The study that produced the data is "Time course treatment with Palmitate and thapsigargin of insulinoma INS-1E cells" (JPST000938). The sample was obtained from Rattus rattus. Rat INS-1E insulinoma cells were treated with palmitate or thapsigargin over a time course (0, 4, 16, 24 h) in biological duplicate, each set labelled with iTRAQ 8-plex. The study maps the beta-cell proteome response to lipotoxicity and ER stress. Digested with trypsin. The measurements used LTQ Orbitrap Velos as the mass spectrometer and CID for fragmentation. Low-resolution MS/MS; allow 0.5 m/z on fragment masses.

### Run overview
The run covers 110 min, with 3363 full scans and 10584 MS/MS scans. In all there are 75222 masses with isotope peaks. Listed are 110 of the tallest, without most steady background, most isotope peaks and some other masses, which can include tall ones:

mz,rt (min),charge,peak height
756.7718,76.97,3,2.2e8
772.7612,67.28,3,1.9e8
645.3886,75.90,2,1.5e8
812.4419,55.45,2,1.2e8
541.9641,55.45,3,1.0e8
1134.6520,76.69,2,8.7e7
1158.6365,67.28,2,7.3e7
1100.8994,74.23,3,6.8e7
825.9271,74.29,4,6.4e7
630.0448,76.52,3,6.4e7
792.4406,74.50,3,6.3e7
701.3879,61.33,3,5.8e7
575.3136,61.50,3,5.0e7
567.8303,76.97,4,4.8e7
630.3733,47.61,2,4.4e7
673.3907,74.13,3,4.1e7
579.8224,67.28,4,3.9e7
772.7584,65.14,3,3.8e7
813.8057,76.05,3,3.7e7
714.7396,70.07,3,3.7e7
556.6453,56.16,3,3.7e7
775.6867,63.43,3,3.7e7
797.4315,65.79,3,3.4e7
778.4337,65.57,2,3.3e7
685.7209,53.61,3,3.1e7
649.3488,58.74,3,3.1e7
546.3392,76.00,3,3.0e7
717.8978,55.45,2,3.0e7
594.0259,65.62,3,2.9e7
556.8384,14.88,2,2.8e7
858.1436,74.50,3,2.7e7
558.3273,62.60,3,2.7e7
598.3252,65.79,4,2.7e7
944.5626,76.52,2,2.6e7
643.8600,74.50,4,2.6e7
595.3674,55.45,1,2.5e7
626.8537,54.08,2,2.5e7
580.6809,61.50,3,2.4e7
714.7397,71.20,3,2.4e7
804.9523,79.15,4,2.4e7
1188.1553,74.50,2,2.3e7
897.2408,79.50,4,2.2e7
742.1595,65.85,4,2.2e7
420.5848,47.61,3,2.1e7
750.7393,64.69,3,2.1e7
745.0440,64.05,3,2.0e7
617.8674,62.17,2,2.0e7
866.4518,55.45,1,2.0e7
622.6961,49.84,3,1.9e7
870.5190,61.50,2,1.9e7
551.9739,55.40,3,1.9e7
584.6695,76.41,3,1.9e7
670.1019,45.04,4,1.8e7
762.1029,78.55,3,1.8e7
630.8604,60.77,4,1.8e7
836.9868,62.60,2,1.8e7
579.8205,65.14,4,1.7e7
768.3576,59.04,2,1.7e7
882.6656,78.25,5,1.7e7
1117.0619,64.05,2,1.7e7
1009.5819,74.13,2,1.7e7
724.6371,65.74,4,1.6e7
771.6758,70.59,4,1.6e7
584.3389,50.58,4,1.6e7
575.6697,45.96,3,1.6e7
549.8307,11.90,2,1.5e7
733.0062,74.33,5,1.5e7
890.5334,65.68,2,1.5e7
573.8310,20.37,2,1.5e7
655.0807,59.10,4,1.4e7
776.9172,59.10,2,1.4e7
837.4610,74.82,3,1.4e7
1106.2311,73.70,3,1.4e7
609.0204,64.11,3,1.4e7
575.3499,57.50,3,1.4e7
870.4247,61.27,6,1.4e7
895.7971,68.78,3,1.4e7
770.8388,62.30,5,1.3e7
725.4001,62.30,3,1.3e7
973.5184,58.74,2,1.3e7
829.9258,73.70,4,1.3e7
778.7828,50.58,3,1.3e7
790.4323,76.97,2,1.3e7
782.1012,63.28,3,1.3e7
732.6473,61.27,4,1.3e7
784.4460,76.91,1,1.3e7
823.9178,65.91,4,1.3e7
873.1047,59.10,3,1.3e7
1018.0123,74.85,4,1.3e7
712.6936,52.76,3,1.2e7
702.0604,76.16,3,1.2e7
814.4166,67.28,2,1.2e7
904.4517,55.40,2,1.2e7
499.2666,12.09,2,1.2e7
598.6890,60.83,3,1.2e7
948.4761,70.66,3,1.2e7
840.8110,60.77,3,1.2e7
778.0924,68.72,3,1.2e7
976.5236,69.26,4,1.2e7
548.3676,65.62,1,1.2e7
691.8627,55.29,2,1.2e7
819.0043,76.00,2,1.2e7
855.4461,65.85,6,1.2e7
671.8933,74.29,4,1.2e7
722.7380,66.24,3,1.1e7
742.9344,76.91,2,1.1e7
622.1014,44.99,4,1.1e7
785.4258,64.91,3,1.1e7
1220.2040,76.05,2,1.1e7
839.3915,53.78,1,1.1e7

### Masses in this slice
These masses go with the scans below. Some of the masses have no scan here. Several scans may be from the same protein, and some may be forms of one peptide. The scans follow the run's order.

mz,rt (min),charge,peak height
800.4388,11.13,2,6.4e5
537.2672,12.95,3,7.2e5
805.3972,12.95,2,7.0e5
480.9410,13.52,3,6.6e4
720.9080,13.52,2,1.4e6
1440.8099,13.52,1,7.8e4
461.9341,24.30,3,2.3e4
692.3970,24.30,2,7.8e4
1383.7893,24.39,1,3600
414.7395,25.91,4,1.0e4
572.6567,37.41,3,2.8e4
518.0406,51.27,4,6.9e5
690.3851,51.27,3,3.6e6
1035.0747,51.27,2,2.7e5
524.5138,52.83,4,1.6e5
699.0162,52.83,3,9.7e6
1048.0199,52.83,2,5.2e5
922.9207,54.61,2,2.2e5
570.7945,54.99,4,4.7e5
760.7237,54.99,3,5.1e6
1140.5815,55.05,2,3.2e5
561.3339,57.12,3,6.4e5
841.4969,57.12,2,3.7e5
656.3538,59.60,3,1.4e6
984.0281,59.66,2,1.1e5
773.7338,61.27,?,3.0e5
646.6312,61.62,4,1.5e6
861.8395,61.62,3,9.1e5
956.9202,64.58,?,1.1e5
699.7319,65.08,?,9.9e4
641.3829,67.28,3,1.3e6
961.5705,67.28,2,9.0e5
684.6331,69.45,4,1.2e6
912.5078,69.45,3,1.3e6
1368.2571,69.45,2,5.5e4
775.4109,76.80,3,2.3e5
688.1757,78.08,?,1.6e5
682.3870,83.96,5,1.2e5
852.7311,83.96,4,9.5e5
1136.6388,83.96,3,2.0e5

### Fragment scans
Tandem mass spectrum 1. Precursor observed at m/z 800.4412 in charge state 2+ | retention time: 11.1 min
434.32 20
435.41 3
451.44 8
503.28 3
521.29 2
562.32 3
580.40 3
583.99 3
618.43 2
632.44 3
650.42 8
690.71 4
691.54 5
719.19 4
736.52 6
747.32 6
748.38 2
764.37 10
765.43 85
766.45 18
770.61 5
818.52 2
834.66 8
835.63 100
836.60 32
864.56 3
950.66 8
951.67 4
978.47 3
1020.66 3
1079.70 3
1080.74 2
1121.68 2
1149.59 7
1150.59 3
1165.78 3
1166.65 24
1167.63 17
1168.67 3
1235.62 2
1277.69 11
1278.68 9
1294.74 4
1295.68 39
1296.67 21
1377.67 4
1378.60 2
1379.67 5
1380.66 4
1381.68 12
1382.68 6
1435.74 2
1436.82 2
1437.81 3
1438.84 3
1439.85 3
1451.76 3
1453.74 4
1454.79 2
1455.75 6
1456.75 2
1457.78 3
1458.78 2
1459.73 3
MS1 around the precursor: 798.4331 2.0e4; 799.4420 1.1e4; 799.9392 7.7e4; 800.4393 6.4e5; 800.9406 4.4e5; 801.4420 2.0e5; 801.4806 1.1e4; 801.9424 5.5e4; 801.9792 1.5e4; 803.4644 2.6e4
Fragment annotation: 451.44 is y(1), 580.40 is y(2), 736.52 is y(3), 835.63 is y(4), 950.66 is y(5), 1079.70 is y(6), 1166.65 is y(7), 583.99 is y(7)++, 434.32 is b(1), 521.29 is b(2), 650.42 is b(3), 765.43 is b(4), 864.56 is b(5), 1020.66 is b(6), 1149.59 is b(7), 562.32 is y(2)-H2O, 818.52 is y(4)-NH3, 503.28 is b(2)-H2O, 632.44 is b(3)-H2O, 747.32 is b(4)-H2O, 1121.68 is a(7), 435.41 is b(1) isotope, 748.38 is b(4)-H2O isotope, 766.45 is b(4) isotope, 836.60 is y(4) isotope, 951.67 is y(5) isotope, 1080.74 is y(6) isotope, 1150.59 is b(7) isotope, 1167.63 is y(7) isotope
Match: [+304.2054]-ESEDVREK[+304.2054]
Chance of being right: 99%

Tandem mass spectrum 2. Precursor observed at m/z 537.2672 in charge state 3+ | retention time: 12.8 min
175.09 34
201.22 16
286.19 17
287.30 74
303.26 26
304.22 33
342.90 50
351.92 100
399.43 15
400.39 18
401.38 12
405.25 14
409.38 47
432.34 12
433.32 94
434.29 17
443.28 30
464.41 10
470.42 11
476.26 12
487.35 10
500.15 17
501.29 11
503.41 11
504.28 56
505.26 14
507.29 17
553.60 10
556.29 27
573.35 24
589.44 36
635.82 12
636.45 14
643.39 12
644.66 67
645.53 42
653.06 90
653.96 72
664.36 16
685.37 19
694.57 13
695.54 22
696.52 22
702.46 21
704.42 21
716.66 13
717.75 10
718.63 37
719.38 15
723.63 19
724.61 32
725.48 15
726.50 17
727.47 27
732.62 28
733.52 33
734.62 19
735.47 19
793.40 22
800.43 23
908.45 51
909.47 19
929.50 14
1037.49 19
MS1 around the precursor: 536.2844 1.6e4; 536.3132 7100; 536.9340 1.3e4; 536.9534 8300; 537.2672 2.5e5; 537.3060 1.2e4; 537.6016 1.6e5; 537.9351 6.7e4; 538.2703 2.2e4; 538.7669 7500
Fragment annotation: 175.09 is y(1), 304.22 is y(2), 573.35 is y(4), 287.30 is y(4)++, 702.46 is y(5), 351.92 is y(5)++, 409.38 is y(6)++, 589.44 is y(9)++, 433.32 is b(1), 504.28 is b(2), 664.36 is b(3), 793.40 is b(4), 908.45 is b(5), 1037.49 is b(6), 718.63 is b(9)++, 286.19 is y(2)-H2O, 443.28 is y(3)-NH3, 556.29 is y(4)-NH3, 685.37 is y(5)-NH3, 800.43 is y(6)-NH3, 400.39 is y(6)-H2O++, 487.35 is b(2)-NH3, 405.25 is a(1), 476.26 is a(2), 636.45 is a(3), 434.29 is b(1) isotope, 505.26 is b(2) isotope, 909.47 is b(5) isotope
Match: [+304.2054]-QAC[+57.0215]EDELRER
Chance of being right: 99%

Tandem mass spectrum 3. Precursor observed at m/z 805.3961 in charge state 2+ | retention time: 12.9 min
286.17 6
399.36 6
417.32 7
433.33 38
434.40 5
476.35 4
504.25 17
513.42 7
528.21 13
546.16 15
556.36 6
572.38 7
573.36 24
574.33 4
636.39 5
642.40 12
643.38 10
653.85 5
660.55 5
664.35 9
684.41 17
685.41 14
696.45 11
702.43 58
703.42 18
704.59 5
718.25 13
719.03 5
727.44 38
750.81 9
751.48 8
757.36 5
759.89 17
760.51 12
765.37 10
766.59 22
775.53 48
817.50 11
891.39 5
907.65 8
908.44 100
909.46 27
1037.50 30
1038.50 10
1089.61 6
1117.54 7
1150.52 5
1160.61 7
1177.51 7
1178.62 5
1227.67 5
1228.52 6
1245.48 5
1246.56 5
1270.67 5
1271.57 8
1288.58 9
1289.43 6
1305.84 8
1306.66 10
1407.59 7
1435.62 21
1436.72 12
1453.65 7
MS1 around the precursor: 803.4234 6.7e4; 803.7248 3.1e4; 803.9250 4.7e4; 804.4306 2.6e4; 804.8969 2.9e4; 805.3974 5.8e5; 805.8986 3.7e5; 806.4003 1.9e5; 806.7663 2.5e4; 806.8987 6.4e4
The same neutral mass as scan 2, in a different charge state and at about the same time. The peaks in common include that scan's b(1), b(2), b(3), b(5), b(6), y(4) and y(5).
Fragment annotation: 573.36 is y(4), 702.43 is y(5), 817.50 is y(6), 1177.51 is y(9), 433.33 is b(1), 504.25 is b(2), 664.35 is b(3), 908.44 is b(5), 1037.50 is b(6), 1150.52 is b(7), 1306.66 is b(8), 653.85 is b(8)++, 1435.62 is b(9), 286.17 is y(2)-H2O, 556.36 is y(4)-NH3, 684.41 is y(5)-H2O, 1089.61 is y(8)-NH3, 1160.61 is y(9)-NH3, 775.53 is b(4)-H2O, 891.39 is b(5)-NH3, 1288.58 is b(8)-H2O, 476.35 is a(2), 636.39 is a(3), 765.37 is a(4), 434.40 is b(1) isotope, 574.33 is y(4) isotope, 703.42 is y(5) isotope, 909.46 is b(5) isotope, 1038.50 is b(6) isotope, 1178.62 is y(9) isotope, 1289.43 is b(8)-H2O isotope, 1436.72 is b(9) isotope
Match: [+304.2054]-QAC[+57.0215]EDELRER
Chance of being right: 99%

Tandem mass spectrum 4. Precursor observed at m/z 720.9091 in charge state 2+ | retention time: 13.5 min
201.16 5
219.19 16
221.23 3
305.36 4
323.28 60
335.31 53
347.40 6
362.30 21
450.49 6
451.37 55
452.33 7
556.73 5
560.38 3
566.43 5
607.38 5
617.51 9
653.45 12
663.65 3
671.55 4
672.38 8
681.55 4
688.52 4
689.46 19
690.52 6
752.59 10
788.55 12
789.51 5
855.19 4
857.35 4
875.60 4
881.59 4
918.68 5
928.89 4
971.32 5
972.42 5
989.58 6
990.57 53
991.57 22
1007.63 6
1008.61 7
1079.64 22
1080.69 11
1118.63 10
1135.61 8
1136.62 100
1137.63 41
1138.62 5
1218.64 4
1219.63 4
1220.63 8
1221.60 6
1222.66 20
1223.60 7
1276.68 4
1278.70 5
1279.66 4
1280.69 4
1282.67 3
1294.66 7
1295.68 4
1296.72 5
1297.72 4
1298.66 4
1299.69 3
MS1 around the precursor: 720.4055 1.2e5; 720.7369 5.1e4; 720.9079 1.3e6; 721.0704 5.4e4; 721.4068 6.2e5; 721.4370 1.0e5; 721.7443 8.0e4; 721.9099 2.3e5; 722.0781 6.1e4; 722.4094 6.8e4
Fragment annotation: 451.37 is y(1), 566.43 is y(2), 653.45 is y(3), 752.59 is y(4), 881.59 is y(5), 1079.64 is y(7), 362.30 is b(1), 560.38 is b(3), 689.46 is b(4), 788.55 is b(5), 875.60 is b(6), 990.57 is b(7), 671.55 is b(4)-H2O, 672.38 is b(4)-NH3, 452.33 is y(1) isotope, 690.52 is b(4) isotope, 789.51 is b(5) isotope, 991.57 is b(7) isotope, 1080.69 is y(7) isotope
Match: [+304.2054]-GPTEVSDK[+304.2054]
Chance of being right: 99%

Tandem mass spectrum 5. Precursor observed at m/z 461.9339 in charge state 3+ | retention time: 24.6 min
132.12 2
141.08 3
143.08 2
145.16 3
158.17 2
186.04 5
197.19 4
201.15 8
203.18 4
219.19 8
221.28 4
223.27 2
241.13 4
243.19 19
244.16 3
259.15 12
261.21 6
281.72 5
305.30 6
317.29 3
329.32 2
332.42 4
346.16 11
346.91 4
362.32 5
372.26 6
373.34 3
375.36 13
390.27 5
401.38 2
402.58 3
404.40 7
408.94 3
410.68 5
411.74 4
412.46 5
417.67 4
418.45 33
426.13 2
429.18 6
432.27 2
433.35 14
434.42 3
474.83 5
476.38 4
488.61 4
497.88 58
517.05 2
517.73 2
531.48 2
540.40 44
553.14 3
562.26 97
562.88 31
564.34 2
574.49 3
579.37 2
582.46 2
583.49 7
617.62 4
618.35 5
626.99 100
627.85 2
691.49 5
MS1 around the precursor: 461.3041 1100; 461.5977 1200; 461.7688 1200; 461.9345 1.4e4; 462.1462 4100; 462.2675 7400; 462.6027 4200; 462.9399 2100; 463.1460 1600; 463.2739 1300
Fragment annotation: 132.12 is y(1), 261.21 is y(2), 390.27 is y(3), 476.38 is y(5)++, 362.32 is b(1), 433.35 is b(2), 497.88 is b(4)++, 626.99 is b(6)++, 243.19 is y(2)-H2O, 372.26 is y(3)-H2O, 562.26 is b(5)++ or b(3), 434.42 is b(2) isotope
Match: [+304.2054]-GAEK[+304.2054]EEL
Chance of being right: 99%

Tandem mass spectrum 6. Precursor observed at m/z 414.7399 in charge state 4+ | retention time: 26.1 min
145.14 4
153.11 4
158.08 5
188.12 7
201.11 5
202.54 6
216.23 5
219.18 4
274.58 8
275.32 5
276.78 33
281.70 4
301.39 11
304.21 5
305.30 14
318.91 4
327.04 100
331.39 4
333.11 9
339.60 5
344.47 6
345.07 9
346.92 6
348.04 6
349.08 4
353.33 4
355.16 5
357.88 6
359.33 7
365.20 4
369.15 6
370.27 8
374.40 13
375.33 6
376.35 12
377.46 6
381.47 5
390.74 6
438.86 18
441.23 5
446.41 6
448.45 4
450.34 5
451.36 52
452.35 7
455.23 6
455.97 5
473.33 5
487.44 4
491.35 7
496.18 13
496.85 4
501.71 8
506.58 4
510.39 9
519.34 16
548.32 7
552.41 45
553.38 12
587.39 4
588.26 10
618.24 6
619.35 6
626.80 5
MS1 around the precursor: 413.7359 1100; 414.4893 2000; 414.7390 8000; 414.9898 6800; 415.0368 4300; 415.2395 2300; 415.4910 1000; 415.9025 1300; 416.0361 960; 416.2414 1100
Fragment annotation: 451.36 is y(1), 552.41 is y(2), 276.78 is y(2)++, 519.34 is y(6)++, 491.35 is b(2), 619.35 is b(3), 374.40 is b(4)++, 438.86 is b(5)++, 496.18 is b(6)++, 510.39 is y(6)-H2O++, 376.35 is a(1), 452.35 is y(1) isotope, 553.38 is y(2) isotope
Match: [+304.2054]-VSQQEDITK[+304.2054]
Chance of being right: 99%

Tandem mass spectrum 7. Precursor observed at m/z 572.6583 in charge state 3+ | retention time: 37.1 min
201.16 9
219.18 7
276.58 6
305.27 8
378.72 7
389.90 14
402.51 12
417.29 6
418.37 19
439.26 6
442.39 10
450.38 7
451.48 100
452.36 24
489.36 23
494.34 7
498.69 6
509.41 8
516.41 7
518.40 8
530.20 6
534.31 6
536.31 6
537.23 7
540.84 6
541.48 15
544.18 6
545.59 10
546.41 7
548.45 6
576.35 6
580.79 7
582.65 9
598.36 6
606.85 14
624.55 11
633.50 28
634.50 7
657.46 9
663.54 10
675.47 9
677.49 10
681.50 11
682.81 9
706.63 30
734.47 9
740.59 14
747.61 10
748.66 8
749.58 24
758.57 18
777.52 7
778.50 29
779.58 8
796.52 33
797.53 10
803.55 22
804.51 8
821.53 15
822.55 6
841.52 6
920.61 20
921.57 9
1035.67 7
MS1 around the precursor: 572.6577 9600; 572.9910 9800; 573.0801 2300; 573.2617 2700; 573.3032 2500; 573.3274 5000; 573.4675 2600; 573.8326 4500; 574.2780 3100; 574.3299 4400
Fragment annotation: 451.48 is y(1), 681.50 is y(3), 796.52 is y(4), 418.37 is b(1), 489.36 is b(2), 576.35 is b(3), 677.49 is b(4), 734.47 is b(5), 821.53 is b(6), 920.61 is b(7), 1035.67 is b(8), 518.40 is b(8)++, 633.50 is b(10)++, 663.54 is y(3)-H2O, 778.50 is y(4)-H2O, 803.55 is b(6)-H2O, 402.51 is b(6)-H2O++, 509.41 is b(8)-H2O++, 624.55 is b(10)-H2O++, 548.45 is a(3), 452.36 is y(1) isotope, 779.58 is y(4)-H2O isotope, 797.53 is y(4) isotope, 804.51 is b(6)-H2O isotope, 822.55 is b(6) isotope, 921.57 is b(7) isotope
Match: [+304.2054]-LASTGSVDETK[+304.2054]
Chance of being right: 99%

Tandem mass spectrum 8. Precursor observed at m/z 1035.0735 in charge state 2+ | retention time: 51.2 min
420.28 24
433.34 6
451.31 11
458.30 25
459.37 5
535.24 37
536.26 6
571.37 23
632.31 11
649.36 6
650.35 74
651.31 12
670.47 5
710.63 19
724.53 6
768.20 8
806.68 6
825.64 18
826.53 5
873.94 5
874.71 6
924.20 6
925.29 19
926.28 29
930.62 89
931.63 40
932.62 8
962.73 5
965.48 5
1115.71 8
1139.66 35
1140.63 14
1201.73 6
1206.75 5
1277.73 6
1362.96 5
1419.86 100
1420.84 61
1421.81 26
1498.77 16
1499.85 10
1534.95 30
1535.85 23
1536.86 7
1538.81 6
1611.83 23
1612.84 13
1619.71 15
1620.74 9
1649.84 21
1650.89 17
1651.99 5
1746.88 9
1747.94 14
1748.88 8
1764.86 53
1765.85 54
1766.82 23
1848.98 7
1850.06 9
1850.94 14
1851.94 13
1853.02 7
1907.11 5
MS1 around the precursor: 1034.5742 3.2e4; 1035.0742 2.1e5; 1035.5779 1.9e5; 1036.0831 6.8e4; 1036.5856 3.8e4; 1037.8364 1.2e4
Fragment annotation: 458.30 is y(4), 571.37 is y(5), 670.47 is y(6), 930.62 is y(8), 1362.96 is y(9), 1419.86 is y(10), 710.63 is y(10)++, 1534.95 is y(11), 768.20 is y(11)++, 1649.84 is y(12), 825.64 is y(12)++, 420.28 is b(1), 535.24 is b(2), 650.35 is b(3), 1139.66 is b(5), 1498.77 is b(8), 1611.83 is b(9), 806.68 is b(9)++, 632.31 is b(3)-H2O, 459.37 is y(4) isotope, 536.26 is b(2) isotope, 651.31 is b(3) isotope, 931.63 is y(8) isotope, 1140.63 is b(5) isotope, 1420.84 is y(10) isotope, 1499.85 is b(8) isotope, 1535.85 is y(11) isotope, 1612.84 is b(9) isotope, 1650.89 is y(12) isotope
Match: [+304.2054]-DDN[+0.9840]GK[+304.2054]PYVLPSVR
Chance of being right: 99%

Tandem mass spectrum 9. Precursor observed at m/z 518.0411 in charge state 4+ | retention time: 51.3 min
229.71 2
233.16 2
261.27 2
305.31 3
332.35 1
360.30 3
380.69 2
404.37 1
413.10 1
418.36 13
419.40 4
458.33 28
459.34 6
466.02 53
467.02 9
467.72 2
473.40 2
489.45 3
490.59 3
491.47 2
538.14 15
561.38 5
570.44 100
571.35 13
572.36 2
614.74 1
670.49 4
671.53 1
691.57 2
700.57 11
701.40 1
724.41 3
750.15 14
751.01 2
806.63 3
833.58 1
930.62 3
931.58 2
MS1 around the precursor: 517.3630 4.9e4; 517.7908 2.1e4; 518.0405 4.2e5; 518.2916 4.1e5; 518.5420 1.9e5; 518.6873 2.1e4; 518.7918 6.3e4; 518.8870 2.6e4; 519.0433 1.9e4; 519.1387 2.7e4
The same neutral mass as scan 8, at another charge and at about the same time. Recurring here: that scan's b(9)++, y(4), y(6) and y(8).
Fragment annotation: 458.33 is y(4), 670.49 is y(6), 833.58 is y(7), 930.62 is y(8), 466.02 is y(8)++, 570.44 is b(5)++, 700.57 is b(7)++, 750.15 is b(8)++, 806.63 is b(9)++, 459.34 is y(4) isotope, 671.53 is y(6) isotope, 931.58 is y(8) isotope
Match: [+304.2054]-DDN[+0.9840]GK[+304.2054]PYVLPSVR
Chance of being right: 85%
Next best: something unlisted [15%]

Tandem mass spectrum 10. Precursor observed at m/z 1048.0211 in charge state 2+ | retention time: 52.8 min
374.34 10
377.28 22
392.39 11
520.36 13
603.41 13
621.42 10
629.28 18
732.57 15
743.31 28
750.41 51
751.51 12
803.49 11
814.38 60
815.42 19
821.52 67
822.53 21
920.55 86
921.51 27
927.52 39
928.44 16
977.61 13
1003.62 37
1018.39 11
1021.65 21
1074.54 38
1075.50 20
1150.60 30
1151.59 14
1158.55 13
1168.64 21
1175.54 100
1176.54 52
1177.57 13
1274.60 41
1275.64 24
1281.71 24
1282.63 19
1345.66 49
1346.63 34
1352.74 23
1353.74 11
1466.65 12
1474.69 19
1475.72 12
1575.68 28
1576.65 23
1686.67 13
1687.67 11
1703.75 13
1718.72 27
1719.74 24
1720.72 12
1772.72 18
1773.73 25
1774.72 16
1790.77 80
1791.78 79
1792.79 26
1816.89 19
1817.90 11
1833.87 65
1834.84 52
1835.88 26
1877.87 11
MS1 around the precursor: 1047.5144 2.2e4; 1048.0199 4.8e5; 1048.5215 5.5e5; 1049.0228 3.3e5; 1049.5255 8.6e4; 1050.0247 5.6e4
Fragment annotation: 377.28 is y(3), 629.28 is y(5), 743.31 is y(6), 814.38 is y(7), 927.52 is y(8), 1074.54 is y(9), 1175.54 is y(10), 1274.60 is y(11), 1345.66 is y(12), 1474.69 is y(13), 1575.68 is y(14), 1703.75 is y(15), 392.39 is b(1), 520.36 is b(2), 621.42 is b(3), 750.41 is b(4), 821.52 is b(5), 920.55 is b(6), 1021.65 is b(7), 1168.64 is b(8), 1281.71 is b(9), 1352.74 is b(10), 1466.65 is b(11), 1833.87 is b(14), 1158.55 is y(10)-NH3, 603.41 is b(3)-H2O, 803.49 is b(5)-H2O, 1003.62 is b(7)-H2O, 1150.60 is b(8)-H2O, 1816.89 is b(14)-NH3, 751.51 is b(4) isotope, 815.42 is y(7) isotope, 822.53 is b(5) isotope, 921.51 is b(6) isotope, 928.44 is y(8) isotope, 1075.50 is y(9) isotope, 1176.54 is y(10) isotope, 1275.64 is y(11) isotope, 1282.63 is b(9) isotope, 1346.63 is y(12) isotope, 1353.74 is b(10) isotope, 1475.72 is y(13) isotope, 1576.65 is y(14) isotope, 1817.90 is b(14)-NH3 isotope, 1834.84 is b(14) isotope
Match: [+304.2054]-SQTEAVTFLANHDDSR
Chance of being right: 99%

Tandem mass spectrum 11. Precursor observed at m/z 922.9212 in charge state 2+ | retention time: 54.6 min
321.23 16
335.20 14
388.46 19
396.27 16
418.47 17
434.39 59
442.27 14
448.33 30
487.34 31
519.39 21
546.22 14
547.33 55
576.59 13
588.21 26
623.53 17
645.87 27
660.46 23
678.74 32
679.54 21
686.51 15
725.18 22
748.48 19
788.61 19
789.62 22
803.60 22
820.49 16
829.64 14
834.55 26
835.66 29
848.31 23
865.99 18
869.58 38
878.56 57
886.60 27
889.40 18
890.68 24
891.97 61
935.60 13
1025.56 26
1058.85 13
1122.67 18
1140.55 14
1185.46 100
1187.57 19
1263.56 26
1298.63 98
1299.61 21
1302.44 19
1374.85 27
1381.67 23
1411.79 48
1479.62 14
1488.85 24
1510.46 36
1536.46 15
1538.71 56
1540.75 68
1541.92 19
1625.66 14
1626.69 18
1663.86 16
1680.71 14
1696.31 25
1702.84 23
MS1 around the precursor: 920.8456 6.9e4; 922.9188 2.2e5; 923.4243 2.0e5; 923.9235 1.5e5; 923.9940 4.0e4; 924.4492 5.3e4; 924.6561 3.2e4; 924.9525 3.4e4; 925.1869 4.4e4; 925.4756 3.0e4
Fragment annotation: 335.20 is y(2), 1025.56 is y(8), 1185.46 is y(9), 1298.63 is y(10), 1411.79 is y(11), 434.39 is b(1), 547.33 is b(2), 660.46 is b(3), 820.49 is b(4), 1140.55 is b(6), 1381.67 is b(9), 1122.67 is b(6)-H2O, 519.39 is a(2), 1299.61 is y(10) isotope
Match: [+304.2054]-ELLC[+57.0215]C[+57.0215]C[+57.0215]GAIEC[+57.0215]R
Chance of being right: 99%

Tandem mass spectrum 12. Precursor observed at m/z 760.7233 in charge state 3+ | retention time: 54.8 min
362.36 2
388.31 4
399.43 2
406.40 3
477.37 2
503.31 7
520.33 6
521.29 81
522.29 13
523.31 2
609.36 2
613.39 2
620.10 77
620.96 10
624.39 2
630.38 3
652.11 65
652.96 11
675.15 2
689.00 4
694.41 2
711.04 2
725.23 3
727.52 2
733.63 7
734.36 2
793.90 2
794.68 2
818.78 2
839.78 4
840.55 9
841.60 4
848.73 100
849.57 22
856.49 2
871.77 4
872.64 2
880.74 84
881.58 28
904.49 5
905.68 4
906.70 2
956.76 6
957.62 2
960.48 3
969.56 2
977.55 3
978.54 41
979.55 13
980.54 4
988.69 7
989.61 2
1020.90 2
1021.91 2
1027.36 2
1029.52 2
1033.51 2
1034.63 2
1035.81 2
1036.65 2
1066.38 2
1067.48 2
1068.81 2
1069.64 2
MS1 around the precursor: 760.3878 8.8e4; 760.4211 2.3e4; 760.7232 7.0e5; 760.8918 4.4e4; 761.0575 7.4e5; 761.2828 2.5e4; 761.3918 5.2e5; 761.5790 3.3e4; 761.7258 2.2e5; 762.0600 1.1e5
Fragment annotation: 694.41 is y(5), 904.49 is y(7), 652.11 is y(10)++, 880.74 is y(15)++, 406.40 is b(1), 521.29 is b(2), 978.54 is b(7), 689.00 is b(10)++, 793.90 is b(12)++, 503.31 is b(2)-H2O, 960.48 is b(7)-H2O, 522.29 is b(2) isotope, 979.55 is b(7) isotope
Match: [+304.2054]-TDPGTSDLREPLPM[+15.9949]QFR
Chance of being right: 99%

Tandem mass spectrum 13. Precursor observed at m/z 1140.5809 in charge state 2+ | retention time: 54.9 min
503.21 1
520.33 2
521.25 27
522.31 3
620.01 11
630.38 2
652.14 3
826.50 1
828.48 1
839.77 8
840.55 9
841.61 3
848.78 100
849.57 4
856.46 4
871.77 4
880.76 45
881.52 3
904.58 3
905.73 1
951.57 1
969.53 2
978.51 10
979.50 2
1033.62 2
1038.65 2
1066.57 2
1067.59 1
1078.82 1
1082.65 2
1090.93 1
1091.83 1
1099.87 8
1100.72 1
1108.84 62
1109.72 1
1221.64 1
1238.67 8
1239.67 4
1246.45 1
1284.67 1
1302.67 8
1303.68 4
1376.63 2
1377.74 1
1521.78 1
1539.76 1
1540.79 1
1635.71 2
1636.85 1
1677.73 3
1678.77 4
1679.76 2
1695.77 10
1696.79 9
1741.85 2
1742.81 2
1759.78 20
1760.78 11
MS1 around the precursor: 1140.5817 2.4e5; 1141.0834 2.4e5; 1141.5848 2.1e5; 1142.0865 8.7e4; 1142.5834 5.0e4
The same neutral mass as scan 12, in a different charge state and at about the same time. Recurring here: scan 12's b(2), b(7), y(7), y(10)++ and y(15)++.
Fragment annotation: 904.58 is y(7), 1033.62 is y(8), 1302.67 is y(10), 652.14 is y(10)++, 1759.78 is y(15), 880.76 is y(15)++, 521.25 is b(2), 978.51 is b(7), 1376.63 is b(10), 1741.85 is y(15)-H2O, 522.31 is b(2) isotope, 905.73 is y(7) isotope, 979.50 is b(7) isotope, 1303.68 is y(10) isotope, 1377.74 is b(10) isotope, 1760.78 is y(15) isotope
Match: [+304.2054]-TDPGTSDLREPLPM[+15.9949]QFR
Chance of being right: 90%

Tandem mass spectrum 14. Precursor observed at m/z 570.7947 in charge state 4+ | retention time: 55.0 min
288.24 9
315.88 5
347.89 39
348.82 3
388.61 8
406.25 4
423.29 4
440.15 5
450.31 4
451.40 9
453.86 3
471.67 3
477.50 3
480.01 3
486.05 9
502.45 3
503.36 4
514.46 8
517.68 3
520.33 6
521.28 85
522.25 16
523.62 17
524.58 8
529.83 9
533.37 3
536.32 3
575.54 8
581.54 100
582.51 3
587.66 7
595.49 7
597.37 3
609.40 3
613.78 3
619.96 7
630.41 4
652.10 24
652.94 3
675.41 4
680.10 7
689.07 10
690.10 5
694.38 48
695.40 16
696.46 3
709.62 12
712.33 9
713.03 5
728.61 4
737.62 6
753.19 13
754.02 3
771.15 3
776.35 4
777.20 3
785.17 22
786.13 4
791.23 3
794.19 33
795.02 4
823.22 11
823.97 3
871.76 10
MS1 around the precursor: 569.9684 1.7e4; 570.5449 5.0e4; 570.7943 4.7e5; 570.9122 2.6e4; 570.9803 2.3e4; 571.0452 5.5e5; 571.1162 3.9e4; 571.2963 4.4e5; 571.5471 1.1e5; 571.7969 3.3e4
The same neutral mass as scan 12, in a different charge state and at about the same time. The peaks in common include that scan's b(1), b(2), b(10)++, b(12)++, y(5) and y(10)++.
Fragment annotation: 450.31 is y(3), 597.37 is y(4), 694.38 is y(5), 347.89 is y(5)++, 652.10 is y(10)++, 709.62 is y(11)++, 753.19 is y(12)++, 406.25 is b(1), 521.28 is b(2), 675.41 is b(4), 776.35 is b(5), 689.07 is b(10)++, 794.19 is b(12)++, 785.17 is b(12)-H2O++, 522.25 is b(2) isotope, 695.40 is y(5) isotope, 777.20 is b(5) isotope
Match: [+304.2054]-TDPGTSDLREPLPM[+15.9949]QFR
Chance of being right: 99%

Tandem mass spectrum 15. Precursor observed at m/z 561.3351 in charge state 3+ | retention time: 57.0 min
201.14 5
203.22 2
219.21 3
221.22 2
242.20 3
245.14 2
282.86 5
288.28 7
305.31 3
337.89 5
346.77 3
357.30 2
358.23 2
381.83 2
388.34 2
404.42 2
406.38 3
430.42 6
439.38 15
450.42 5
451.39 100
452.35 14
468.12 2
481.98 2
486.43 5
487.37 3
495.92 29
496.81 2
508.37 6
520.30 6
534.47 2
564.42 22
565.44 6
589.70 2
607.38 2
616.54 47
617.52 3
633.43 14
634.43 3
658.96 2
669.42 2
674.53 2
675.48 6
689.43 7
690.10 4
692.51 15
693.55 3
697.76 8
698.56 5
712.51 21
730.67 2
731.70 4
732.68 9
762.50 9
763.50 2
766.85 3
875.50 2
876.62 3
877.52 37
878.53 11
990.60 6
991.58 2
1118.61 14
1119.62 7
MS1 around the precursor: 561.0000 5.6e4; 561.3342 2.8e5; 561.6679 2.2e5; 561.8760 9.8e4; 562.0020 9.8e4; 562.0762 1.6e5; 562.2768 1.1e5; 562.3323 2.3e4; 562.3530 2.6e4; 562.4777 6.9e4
Fragment annotation: 451.39 is y(1), 564.42 is y(2), 282.86 is y(2)++, 692.51 is y(3), 346.77 is y(3)++, 406.38 is b(1), 520.30 is b(2), 633.43 is b(3), 762.50 is b(4), 877.52 is b(5), 439.38 is b(5)++, 990.60 is b(6), 495.92 is b(6)++, 1118.61 is b(7), 616.54 is b(8)++, 675.48 is y(3)-NH3, 607.38 is b(8)-H2O++, 452.35 is y(1) isotope, 565.44 is y(2) isotope, 634.43 is b(3) isotope, 693.55 is y(3) isotope, 763.50 is b(4) isotope, 878.53 is b(5) isotope, 991.58 is b(6) isotope, 1119.62 is b(7) isotope
Match: [+304.2054]-TNIEDLQIK[+304.2054]
Chance of being right: 99%

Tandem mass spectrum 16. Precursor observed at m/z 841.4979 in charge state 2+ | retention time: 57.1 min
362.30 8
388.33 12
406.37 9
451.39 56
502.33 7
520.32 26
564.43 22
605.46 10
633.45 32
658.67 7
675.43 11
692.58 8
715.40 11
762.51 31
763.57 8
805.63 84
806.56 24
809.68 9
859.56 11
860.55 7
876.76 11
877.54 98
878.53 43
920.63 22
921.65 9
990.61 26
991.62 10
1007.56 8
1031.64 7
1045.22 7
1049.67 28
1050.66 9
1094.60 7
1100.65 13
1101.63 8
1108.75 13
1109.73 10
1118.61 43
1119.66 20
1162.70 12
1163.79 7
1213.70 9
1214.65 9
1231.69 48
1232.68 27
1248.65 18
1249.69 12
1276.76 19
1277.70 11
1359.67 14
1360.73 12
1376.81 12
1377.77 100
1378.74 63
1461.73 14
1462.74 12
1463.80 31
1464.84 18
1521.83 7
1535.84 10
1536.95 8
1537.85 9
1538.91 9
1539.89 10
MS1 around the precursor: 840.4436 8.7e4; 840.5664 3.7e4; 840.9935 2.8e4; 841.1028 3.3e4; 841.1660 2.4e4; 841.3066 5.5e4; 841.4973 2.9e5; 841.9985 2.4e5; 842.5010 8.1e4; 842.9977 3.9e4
The same neutral mass as scan 15, in a different charge state and at about the same time. Recurring here: scan 15's b(3), b(4), b(5), b(6), b(7), y(1), y(2) and y(3).
Fragment annotation: 451.39 is y(1), 564.43 is y(2), 692.58 is y(3), 805.63 is y(4), 920.63 is y(5), 1049.67 is y(6), 1162.70 is y(7), 1276.76 is y(8), 406.37 is b(1), 520.32 is b(2), 633.45 is b(3), 762.51 is b(4), 877.54 is b(5), 990.61 is b(6), 1118.61 is b(7), 1231.69 is b(8), 675.43 is y(3)-NH3, 1031.64 is y(6)-H2O, 502.33 is b(2)-H2O, 859.56 is b(5)-H2O, 1100.65 is b(7)-H2O, 1213.70 is b(8)-H2O, 1214.65 is b(8)-NH3, 605.46 is a(3), 763.57 is b(4) isotope, 806.56 is y(4) isotope, 878.53 is b(5) isotope, 921.65 is y(5) isotope, 991.62 is b(6) isotope, 1050.66 is y(6) isotope, 1119.66 is b(7) isotope, 1163.79 is y(7) isotope, 1232.68 is b(8) isotope, 1277.70 is y(8) isotope
Match: [+304.2054]-TNIEDLQIK[+304.2054]
Chance of being right: 99%

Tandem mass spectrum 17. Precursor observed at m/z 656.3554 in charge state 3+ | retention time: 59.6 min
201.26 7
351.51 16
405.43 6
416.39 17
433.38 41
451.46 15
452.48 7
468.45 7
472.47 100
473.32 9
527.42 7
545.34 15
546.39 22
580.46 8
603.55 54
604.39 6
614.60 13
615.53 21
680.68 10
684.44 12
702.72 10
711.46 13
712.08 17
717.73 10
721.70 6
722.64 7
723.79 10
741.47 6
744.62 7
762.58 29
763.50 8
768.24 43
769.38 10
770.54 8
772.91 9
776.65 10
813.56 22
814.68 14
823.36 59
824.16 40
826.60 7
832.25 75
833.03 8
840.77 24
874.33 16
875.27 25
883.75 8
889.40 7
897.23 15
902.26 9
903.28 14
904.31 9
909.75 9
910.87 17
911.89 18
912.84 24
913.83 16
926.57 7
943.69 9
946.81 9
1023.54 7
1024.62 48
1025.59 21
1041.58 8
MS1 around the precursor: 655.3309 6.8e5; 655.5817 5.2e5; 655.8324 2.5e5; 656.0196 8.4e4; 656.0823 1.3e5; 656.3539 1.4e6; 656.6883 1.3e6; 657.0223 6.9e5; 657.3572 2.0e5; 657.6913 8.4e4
Fragment annotation: 416.39 is y(3), 545.34 is y(4), 351.51 is y(5)++, 943.69 is y(7), 472.47 is y(7)++, 603.55 is y(9)++, 711.46 is y(11)++, 768.24 is y(12)++, 433.38 is b(1), 546.39 is b(2), 762.58 is b(4), 1024.62 is b(6), 712.08 is b(9)++, 776.65 is b(10)++, 840.77 is b(11)++, 897.23 is b(12)++, 527.42 is y(4)-H2O, 684.44 is y(5)-NH3, 813.56 is y(6)-NH3, 926.57 is y(7)-NH3, 1041.58 is y(8)-NH3, 615.53 is b(3)-H2O, 744.62 is b(4)-H2O, 405.43 is a(1), 763.50 is b(4) isotope, 814.68 is y(6)-NH3 isotope, 1025.59 is b(6) isotope
Match: [+304.2054]-QLSEFDIEREQLR
Chance of being right: 99%

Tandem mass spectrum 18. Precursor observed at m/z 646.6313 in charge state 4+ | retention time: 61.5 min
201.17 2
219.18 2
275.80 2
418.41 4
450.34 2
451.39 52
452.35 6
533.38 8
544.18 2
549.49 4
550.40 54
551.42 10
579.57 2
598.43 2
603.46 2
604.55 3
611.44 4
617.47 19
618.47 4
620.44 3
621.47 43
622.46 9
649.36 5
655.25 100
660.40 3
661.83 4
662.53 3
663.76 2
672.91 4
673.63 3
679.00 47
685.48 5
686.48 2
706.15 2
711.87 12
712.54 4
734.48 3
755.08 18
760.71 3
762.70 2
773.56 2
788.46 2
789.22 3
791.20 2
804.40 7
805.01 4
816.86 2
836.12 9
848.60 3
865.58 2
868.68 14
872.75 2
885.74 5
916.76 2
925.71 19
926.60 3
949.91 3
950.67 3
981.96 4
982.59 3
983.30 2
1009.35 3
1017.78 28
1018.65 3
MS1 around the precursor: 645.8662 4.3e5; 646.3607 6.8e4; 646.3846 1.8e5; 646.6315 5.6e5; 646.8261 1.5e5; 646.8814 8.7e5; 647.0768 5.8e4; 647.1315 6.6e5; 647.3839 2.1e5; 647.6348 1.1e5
Fragment annotation: 451.39 is y(1), 550.40 is y(2), 621.47 is y(3), 734.48 is y(4), 848.60 is y(5), 418.41 is b(1), 660.40 is b(3), 755.08 is b(8)++, 868.68 is b(10)++, 925.71 is b(11)++, 1017.78 is b(13)++, 533.38 is y(2)-NH3, 452.35 is y(1) isotope, 551.42 is y(2) isotope, 622.46 is y(3) isotope
Match: [+304.2054]-LLEDK[+304.2054]N[+0.9840]GEVQNLAVK[+304.2054]
Chance of being right: 95%

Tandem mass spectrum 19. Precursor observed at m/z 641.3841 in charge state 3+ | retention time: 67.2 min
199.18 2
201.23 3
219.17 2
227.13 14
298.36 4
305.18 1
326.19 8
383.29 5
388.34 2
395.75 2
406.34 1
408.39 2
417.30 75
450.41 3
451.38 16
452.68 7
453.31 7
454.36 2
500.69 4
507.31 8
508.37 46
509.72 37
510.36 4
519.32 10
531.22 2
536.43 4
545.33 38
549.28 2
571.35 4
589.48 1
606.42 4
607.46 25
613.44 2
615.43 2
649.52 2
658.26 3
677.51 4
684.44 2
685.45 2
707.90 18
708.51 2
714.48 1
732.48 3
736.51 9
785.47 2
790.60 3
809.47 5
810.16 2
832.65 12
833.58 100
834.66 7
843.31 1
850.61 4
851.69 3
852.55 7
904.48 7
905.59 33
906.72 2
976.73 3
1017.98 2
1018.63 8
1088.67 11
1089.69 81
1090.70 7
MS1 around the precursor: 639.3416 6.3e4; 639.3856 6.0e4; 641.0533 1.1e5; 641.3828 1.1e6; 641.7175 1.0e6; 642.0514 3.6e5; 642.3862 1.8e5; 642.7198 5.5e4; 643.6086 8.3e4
Fragment annotation: 451.38 is y(1), 508.37 is y(2), 607.46 is y(3), 736.51 is y(4), 833.58 is y(5), 417.30 is y(5)++, 904.48 is y(6), 406.34 is b(1), 519.32 is b(2), 606.42 is b(3), 677.51 is b(4), 790.60 is b(5), 905.59 is b(6), 1018.63 is b(7), 1089.69 is b(8), 545.33 is b(8)++, 707.90 is b(11)++, 536.43 is b(8)-H2O++, 509.72 is b(7)++ or y(7)++, 834.66 is y(5) isotope, 906.72 is b(6) isotope, 1090.70 is b(8) isotope
Match: [+304.2054]-TISALDLAPEVGK[+304.2054]
Chance of being right: 99%

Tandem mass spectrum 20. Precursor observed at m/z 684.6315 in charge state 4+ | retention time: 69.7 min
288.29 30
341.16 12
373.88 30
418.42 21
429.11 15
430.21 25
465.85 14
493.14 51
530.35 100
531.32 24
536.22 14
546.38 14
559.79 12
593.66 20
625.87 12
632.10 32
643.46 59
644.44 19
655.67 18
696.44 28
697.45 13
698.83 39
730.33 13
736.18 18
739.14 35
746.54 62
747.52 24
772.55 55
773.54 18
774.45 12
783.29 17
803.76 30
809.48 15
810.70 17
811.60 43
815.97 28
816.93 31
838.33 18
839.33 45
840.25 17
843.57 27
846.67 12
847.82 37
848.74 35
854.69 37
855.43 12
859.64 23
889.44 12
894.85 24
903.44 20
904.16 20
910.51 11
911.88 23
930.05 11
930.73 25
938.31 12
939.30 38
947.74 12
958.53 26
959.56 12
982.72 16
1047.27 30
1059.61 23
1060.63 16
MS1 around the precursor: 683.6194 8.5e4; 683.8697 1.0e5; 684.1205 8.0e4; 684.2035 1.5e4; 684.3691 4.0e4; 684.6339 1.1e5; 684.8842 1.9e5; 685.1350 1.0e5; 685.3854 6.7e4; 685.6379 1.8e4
Fragment annotation: 288.29 is y(2), 530.35 is y(4), 643.46 is y(5), 772.55 is y(6), 843.57 is y(7), 958.53 is y(8), 1059.61 is y(9), 846.67 is y(12)++, 939.30 is y(14)++, 418.42 is b(1), 546.38 is b(2), 746.54 is b(4), 859.64 is b(5), 739.14 is b(8)++, 803.76 is b(9)++, 839.33 is b(10)++, 982.72 is b(13)++, 1047.27 is b(14)++, 531.32 is y(4) isotope, 644.44 is y(5) isotope, 747.52 is b(4) isotope, 773.54 is y(6) isotope, 959.56 is y(8) isotope, 1060.63 is y(9) isotope
Match: [+304.2054]-LQEALANK[+304.2054]EATDAELNQLR
Chance of being right: 99%

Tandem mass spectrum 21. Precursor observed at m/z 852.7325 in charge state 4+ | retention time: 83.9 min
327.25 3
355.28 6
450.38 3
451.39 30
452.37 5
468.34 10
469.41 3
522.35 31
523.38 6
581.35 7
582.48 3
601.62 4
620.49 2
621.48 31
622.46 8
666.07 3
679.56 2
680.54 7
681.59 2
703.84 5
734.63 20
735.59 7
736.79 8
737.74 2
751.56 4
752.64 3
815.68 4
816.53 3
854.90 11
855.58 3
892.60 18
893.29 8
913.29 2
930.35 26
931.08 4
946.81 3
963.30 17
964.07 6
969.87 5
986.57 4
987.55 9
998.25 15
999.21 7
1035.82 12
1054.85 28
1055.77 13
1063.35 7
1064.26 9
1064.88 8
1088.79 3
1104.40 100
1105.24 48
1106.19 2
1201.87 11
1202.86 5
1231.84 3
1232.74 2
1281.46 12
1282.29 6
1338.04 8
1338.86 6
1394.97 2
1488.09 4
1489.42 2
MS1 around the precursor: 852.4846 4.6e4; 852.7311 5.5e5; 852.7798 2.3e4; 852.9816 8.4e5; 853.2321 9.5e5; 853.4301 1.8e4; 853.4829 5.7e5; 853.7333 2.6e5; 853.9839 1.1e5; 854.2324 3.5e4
Fragment annotation: 451.39 is y(1), 522.35 is y(2), 621.48 is y(3), 734.63 is y(4), 946.81 is y(6), 1201.87 is y(9), 679.56 is b(9)++, 998.25 is b(15)++, 1054.85 is b(16)++, 1231.84 is b(20)++, 1281.46 is b(21)++, 1338.04 is b(22)++, 1104.40 is y(18)++ or b(17)++, 452.37 is y(1) isotope, 622.46 is y(3) isotope, 735.59 is y(4) isotope, 1202.86 is y(9) isotope
Match: [+304.2054]-AFSEADM[+15.9949]ERPLQELGLVPSAVLIVAK[+304.2054]
Chance of being right: 99%

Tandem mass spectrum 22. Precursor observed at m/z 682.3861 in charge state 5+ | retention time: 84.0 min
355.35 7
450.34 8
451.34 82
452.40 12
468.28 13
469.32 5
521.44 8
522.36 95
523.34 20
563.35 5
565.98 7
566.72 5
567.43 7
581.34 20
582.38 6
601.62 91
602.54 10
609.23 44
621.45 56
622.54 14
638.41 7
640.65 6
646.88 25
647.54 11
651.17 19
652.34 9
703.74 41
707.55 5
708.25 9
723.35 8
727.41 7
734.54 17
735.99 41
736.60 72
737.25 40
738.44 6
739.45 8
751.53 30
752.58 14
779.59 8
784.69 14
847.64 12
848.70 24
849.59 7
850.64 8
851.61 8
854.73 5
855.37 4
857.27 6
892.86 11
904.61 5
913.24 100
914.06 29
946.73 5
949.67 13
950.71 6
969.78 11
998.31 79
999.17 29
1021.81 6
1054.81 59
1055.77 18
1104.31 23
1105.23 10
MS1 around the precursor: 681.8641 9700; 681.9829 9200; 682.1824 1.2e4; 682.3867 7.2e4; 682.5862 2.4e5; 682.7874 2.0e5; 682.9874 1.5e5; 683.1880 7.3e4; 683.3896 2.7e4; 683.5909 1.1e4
Same neutral mass as scan 21, in a different charge state and at about the same time. Recurring here: that scan's b(15)++, b(16)++, y(1), y(2), y(3), y(4) and y(6).
Fragment annotation: 451.34 is y(1), 522.36 is y(2), 621.45 is y(3), 734.54 is y(4), 847.64 is y(5), 946.73 is y(6), 651.17 is y(10)++, 707.55 is y(11)++, 735.99 is y(12)++, 857.27 is y(14)++, 779.59 is y(19)+++, 739.45 is b(4), 784.69 is b(11)++, 913.24 is b(13)++, 969.78 is b(14)++, 998.31 is b(15)++, 1054.81 is b(16)++, 1104.31 is y(18)++ or b(17)++, 452.40 is y(1) isotope, 622.54 is y(3) isotope
Match: [+304.2054]-AFSEADM[+15.9949]ERPLQELGLVPSAVLIVAK[+304.2054]
Chance of being right: 99%

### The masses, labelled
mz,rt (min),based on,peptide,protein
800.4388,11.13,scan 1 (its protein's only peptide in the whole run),[+304.2054]-ESEDVREK[+304.2054],Akap12 (rests on one peptide)
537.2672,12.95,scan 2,[+304.2054]-QAC[+57.0215]EDELRER,Rnf40
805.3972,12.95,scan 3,[+304.2054]-QAC[+57.0215]EDELRER,Rnf40
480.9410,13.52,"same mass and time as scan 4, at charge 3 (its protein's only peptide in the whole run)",[+304.2054]-GPTEVSDK[+304.2054],UPF0729 protein C18orf32 homolog (B1WC88) (rests on one peptide)
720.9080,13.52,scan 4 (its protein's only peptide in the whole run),[+304.2054]-GPTEVSDK[+304.2054],UPF0729 protein C18orf32 homolog (B1WC88) (rests on one peptide)
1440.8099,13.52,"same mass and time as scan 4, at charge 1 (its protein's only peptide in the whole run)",[+304.2054]-GPTEVSDK[+304.2054],UPF0729 protein C18orf32 homolog (B1WC88) (rests on one peptide)
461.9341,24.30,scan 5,[+304.2054]-GAEK[+304.2054]EEL,Erp29
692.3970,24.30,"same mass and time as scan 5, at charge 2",[+304.2054]-GAEK[+304.2054]EEL,Erp29
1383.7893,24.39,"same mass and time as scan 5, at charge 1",[+304.2054]-GAEK[+304.2054]EEL,Erp29
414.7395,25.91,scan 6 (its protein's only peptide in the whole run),[+304.2054]-VSQQEDITK[+304.2054],Impa1 (rests on one peptide)
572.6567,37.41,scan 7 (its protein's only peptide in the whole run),[+304.2054]-LASTGSVDETK[+304.2054],Btbd8 (rests on one peptide)
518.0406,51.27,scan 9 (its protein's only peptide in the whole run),[+304.2054]-DDN[+0.9840]GK[+304.2054]PYVLPSVR,Got2 (rests on one peptide)
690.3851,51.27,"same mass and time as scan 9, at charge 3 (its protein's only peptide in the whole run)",[+304.2054]-DDN[+0.9840]GK[+304.2054]PYVLPSVR,Got2 (rests on one peptide)
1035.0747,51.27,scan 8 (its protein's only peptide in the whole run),[+304.2054]-DDN[+0.9840]GK[+304.2054]PYVLPSVR,Got2 (rests on one peptide)
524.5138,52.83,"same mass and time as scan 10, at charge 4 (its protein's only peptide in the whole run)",[+304.2054]-SQTEAVTFLANHDDSR,Poldip2 (rests on one peptide)
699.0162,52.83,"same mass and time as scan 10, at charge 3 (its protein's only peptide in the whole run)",[+304.2054]-SQTEAVTFLANHDDSR,Poldip2 (rests on one peptide)
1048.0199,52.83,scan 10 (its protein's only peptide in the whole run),[+304.2054]-SQTEAVTFLANHDDSR,Poldip2 (rests on one peptide)
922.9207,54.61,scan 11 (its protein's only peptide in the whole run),[+304.2054]-ELLC[+57.0215]C[+57.0215]C[+57.0215]GAIEC[+57.0215]R,Setdb1 (rests on one peptide)
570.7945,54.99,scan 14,[+304.2054]-TDPGTSDLREPLPM[+15.9949]QFR,Rnf40
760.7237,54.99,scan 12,[+304.2054]-TDPGTSDLREPLPM[+15.9949]QFR,Rnf40
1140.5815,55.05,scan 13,[+304.2054]-TDPGTSDLREPLPM[+15.9949]QFR,Rnf40
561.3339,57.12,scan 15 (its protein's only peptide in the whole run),[+304.2054]-TNIEDLQIK[+304.2054],Rsbn1l (rests on one peptide)
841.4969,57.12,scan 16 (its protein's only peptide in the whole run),[+304.2054]-TNIEDLQIK[+304.2054],Rsbn1l (rests on one peptide)
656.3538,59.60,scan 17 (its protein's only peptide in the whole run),[+304.2054]-QLSEFDIEREQLR,Cttnbp2nl (rests on one peptide)
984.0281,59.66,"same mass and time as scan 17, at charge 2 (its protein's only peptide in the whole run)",[+304.2054]-QLSEFDIEREQLR,Cttnbp2nl (rests on one peptide)
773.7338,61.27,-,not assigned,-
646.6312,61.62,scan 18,[+304.2054]-LLEDK[+304.2054]N[+0.9840]GEVQNLAVK[+304.2054],Cand1
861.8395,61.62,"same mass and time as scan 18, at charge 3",[+304.2054]-LLEDK[+304.2054]N[+0.9840]GEVQNLAVK[+304.2054],Cand1
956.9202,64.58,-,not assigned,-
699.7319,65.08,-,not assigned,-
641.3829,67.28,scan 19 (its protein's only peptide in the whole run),[+304.2054]-TISALDLAPEVGK[+304.2054],Wdr54 (rests on one peptide)
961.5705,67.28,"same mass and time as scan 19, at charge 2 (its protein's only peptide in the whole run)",[+304.2054]-TISALDLAPEVGK[+304.2054],Wdr54 (rests on one peptide)
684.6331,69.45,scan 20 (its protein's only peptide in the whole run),[+304.2054]-LQEALANK[+304.2054]EATDAELNQLR,Golga3 (rests on one peptide)
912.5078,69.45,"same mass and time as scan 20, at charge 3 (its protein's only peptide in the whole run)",[+304.2054]-LQEALANK[+304.2054]EATDAELNQLR,Golga3 (rests on one peptide)
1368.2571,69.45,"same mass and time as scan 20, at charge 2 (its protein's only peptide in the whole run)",[+304.2054]-LQEALANK[+304.2054]EATDAELNQLR,Golga3 (rests on one peptide)
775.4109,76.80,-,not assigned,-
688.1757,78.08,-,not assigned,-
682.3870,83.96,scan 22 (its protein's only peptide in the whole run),[+304.2054]-AFSEADM[+15.9949]ERPLQELGLVPSAVLIVAK[+304.2054],Ubxn1 (rests on one peptide)
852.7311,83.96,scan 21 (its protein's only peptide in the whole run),[+304.2054]-AFSEADM[+15.9949]ERPLQELGLVPSAVLIVAK[+304.2054],Ubxn1 (rests on one peptide)
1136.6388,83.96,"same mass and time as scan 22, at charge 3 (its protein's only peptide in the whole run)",[+304.2054]-AFSEADM[+15.9949]ERPLQELGLVPSAVLIVAK[+304.2054],Ubxn1 (rests on one peptide)

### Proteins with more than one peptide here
- Scans 2, 3, 12, 13 and 14: 2 peptides of E3 ubiquitin-protein ligase BRE1B (Rnf40, Q8CJB9, Rattus norvegicus). These scans cover residues 67-76 and 140-156 of its 1002 residues.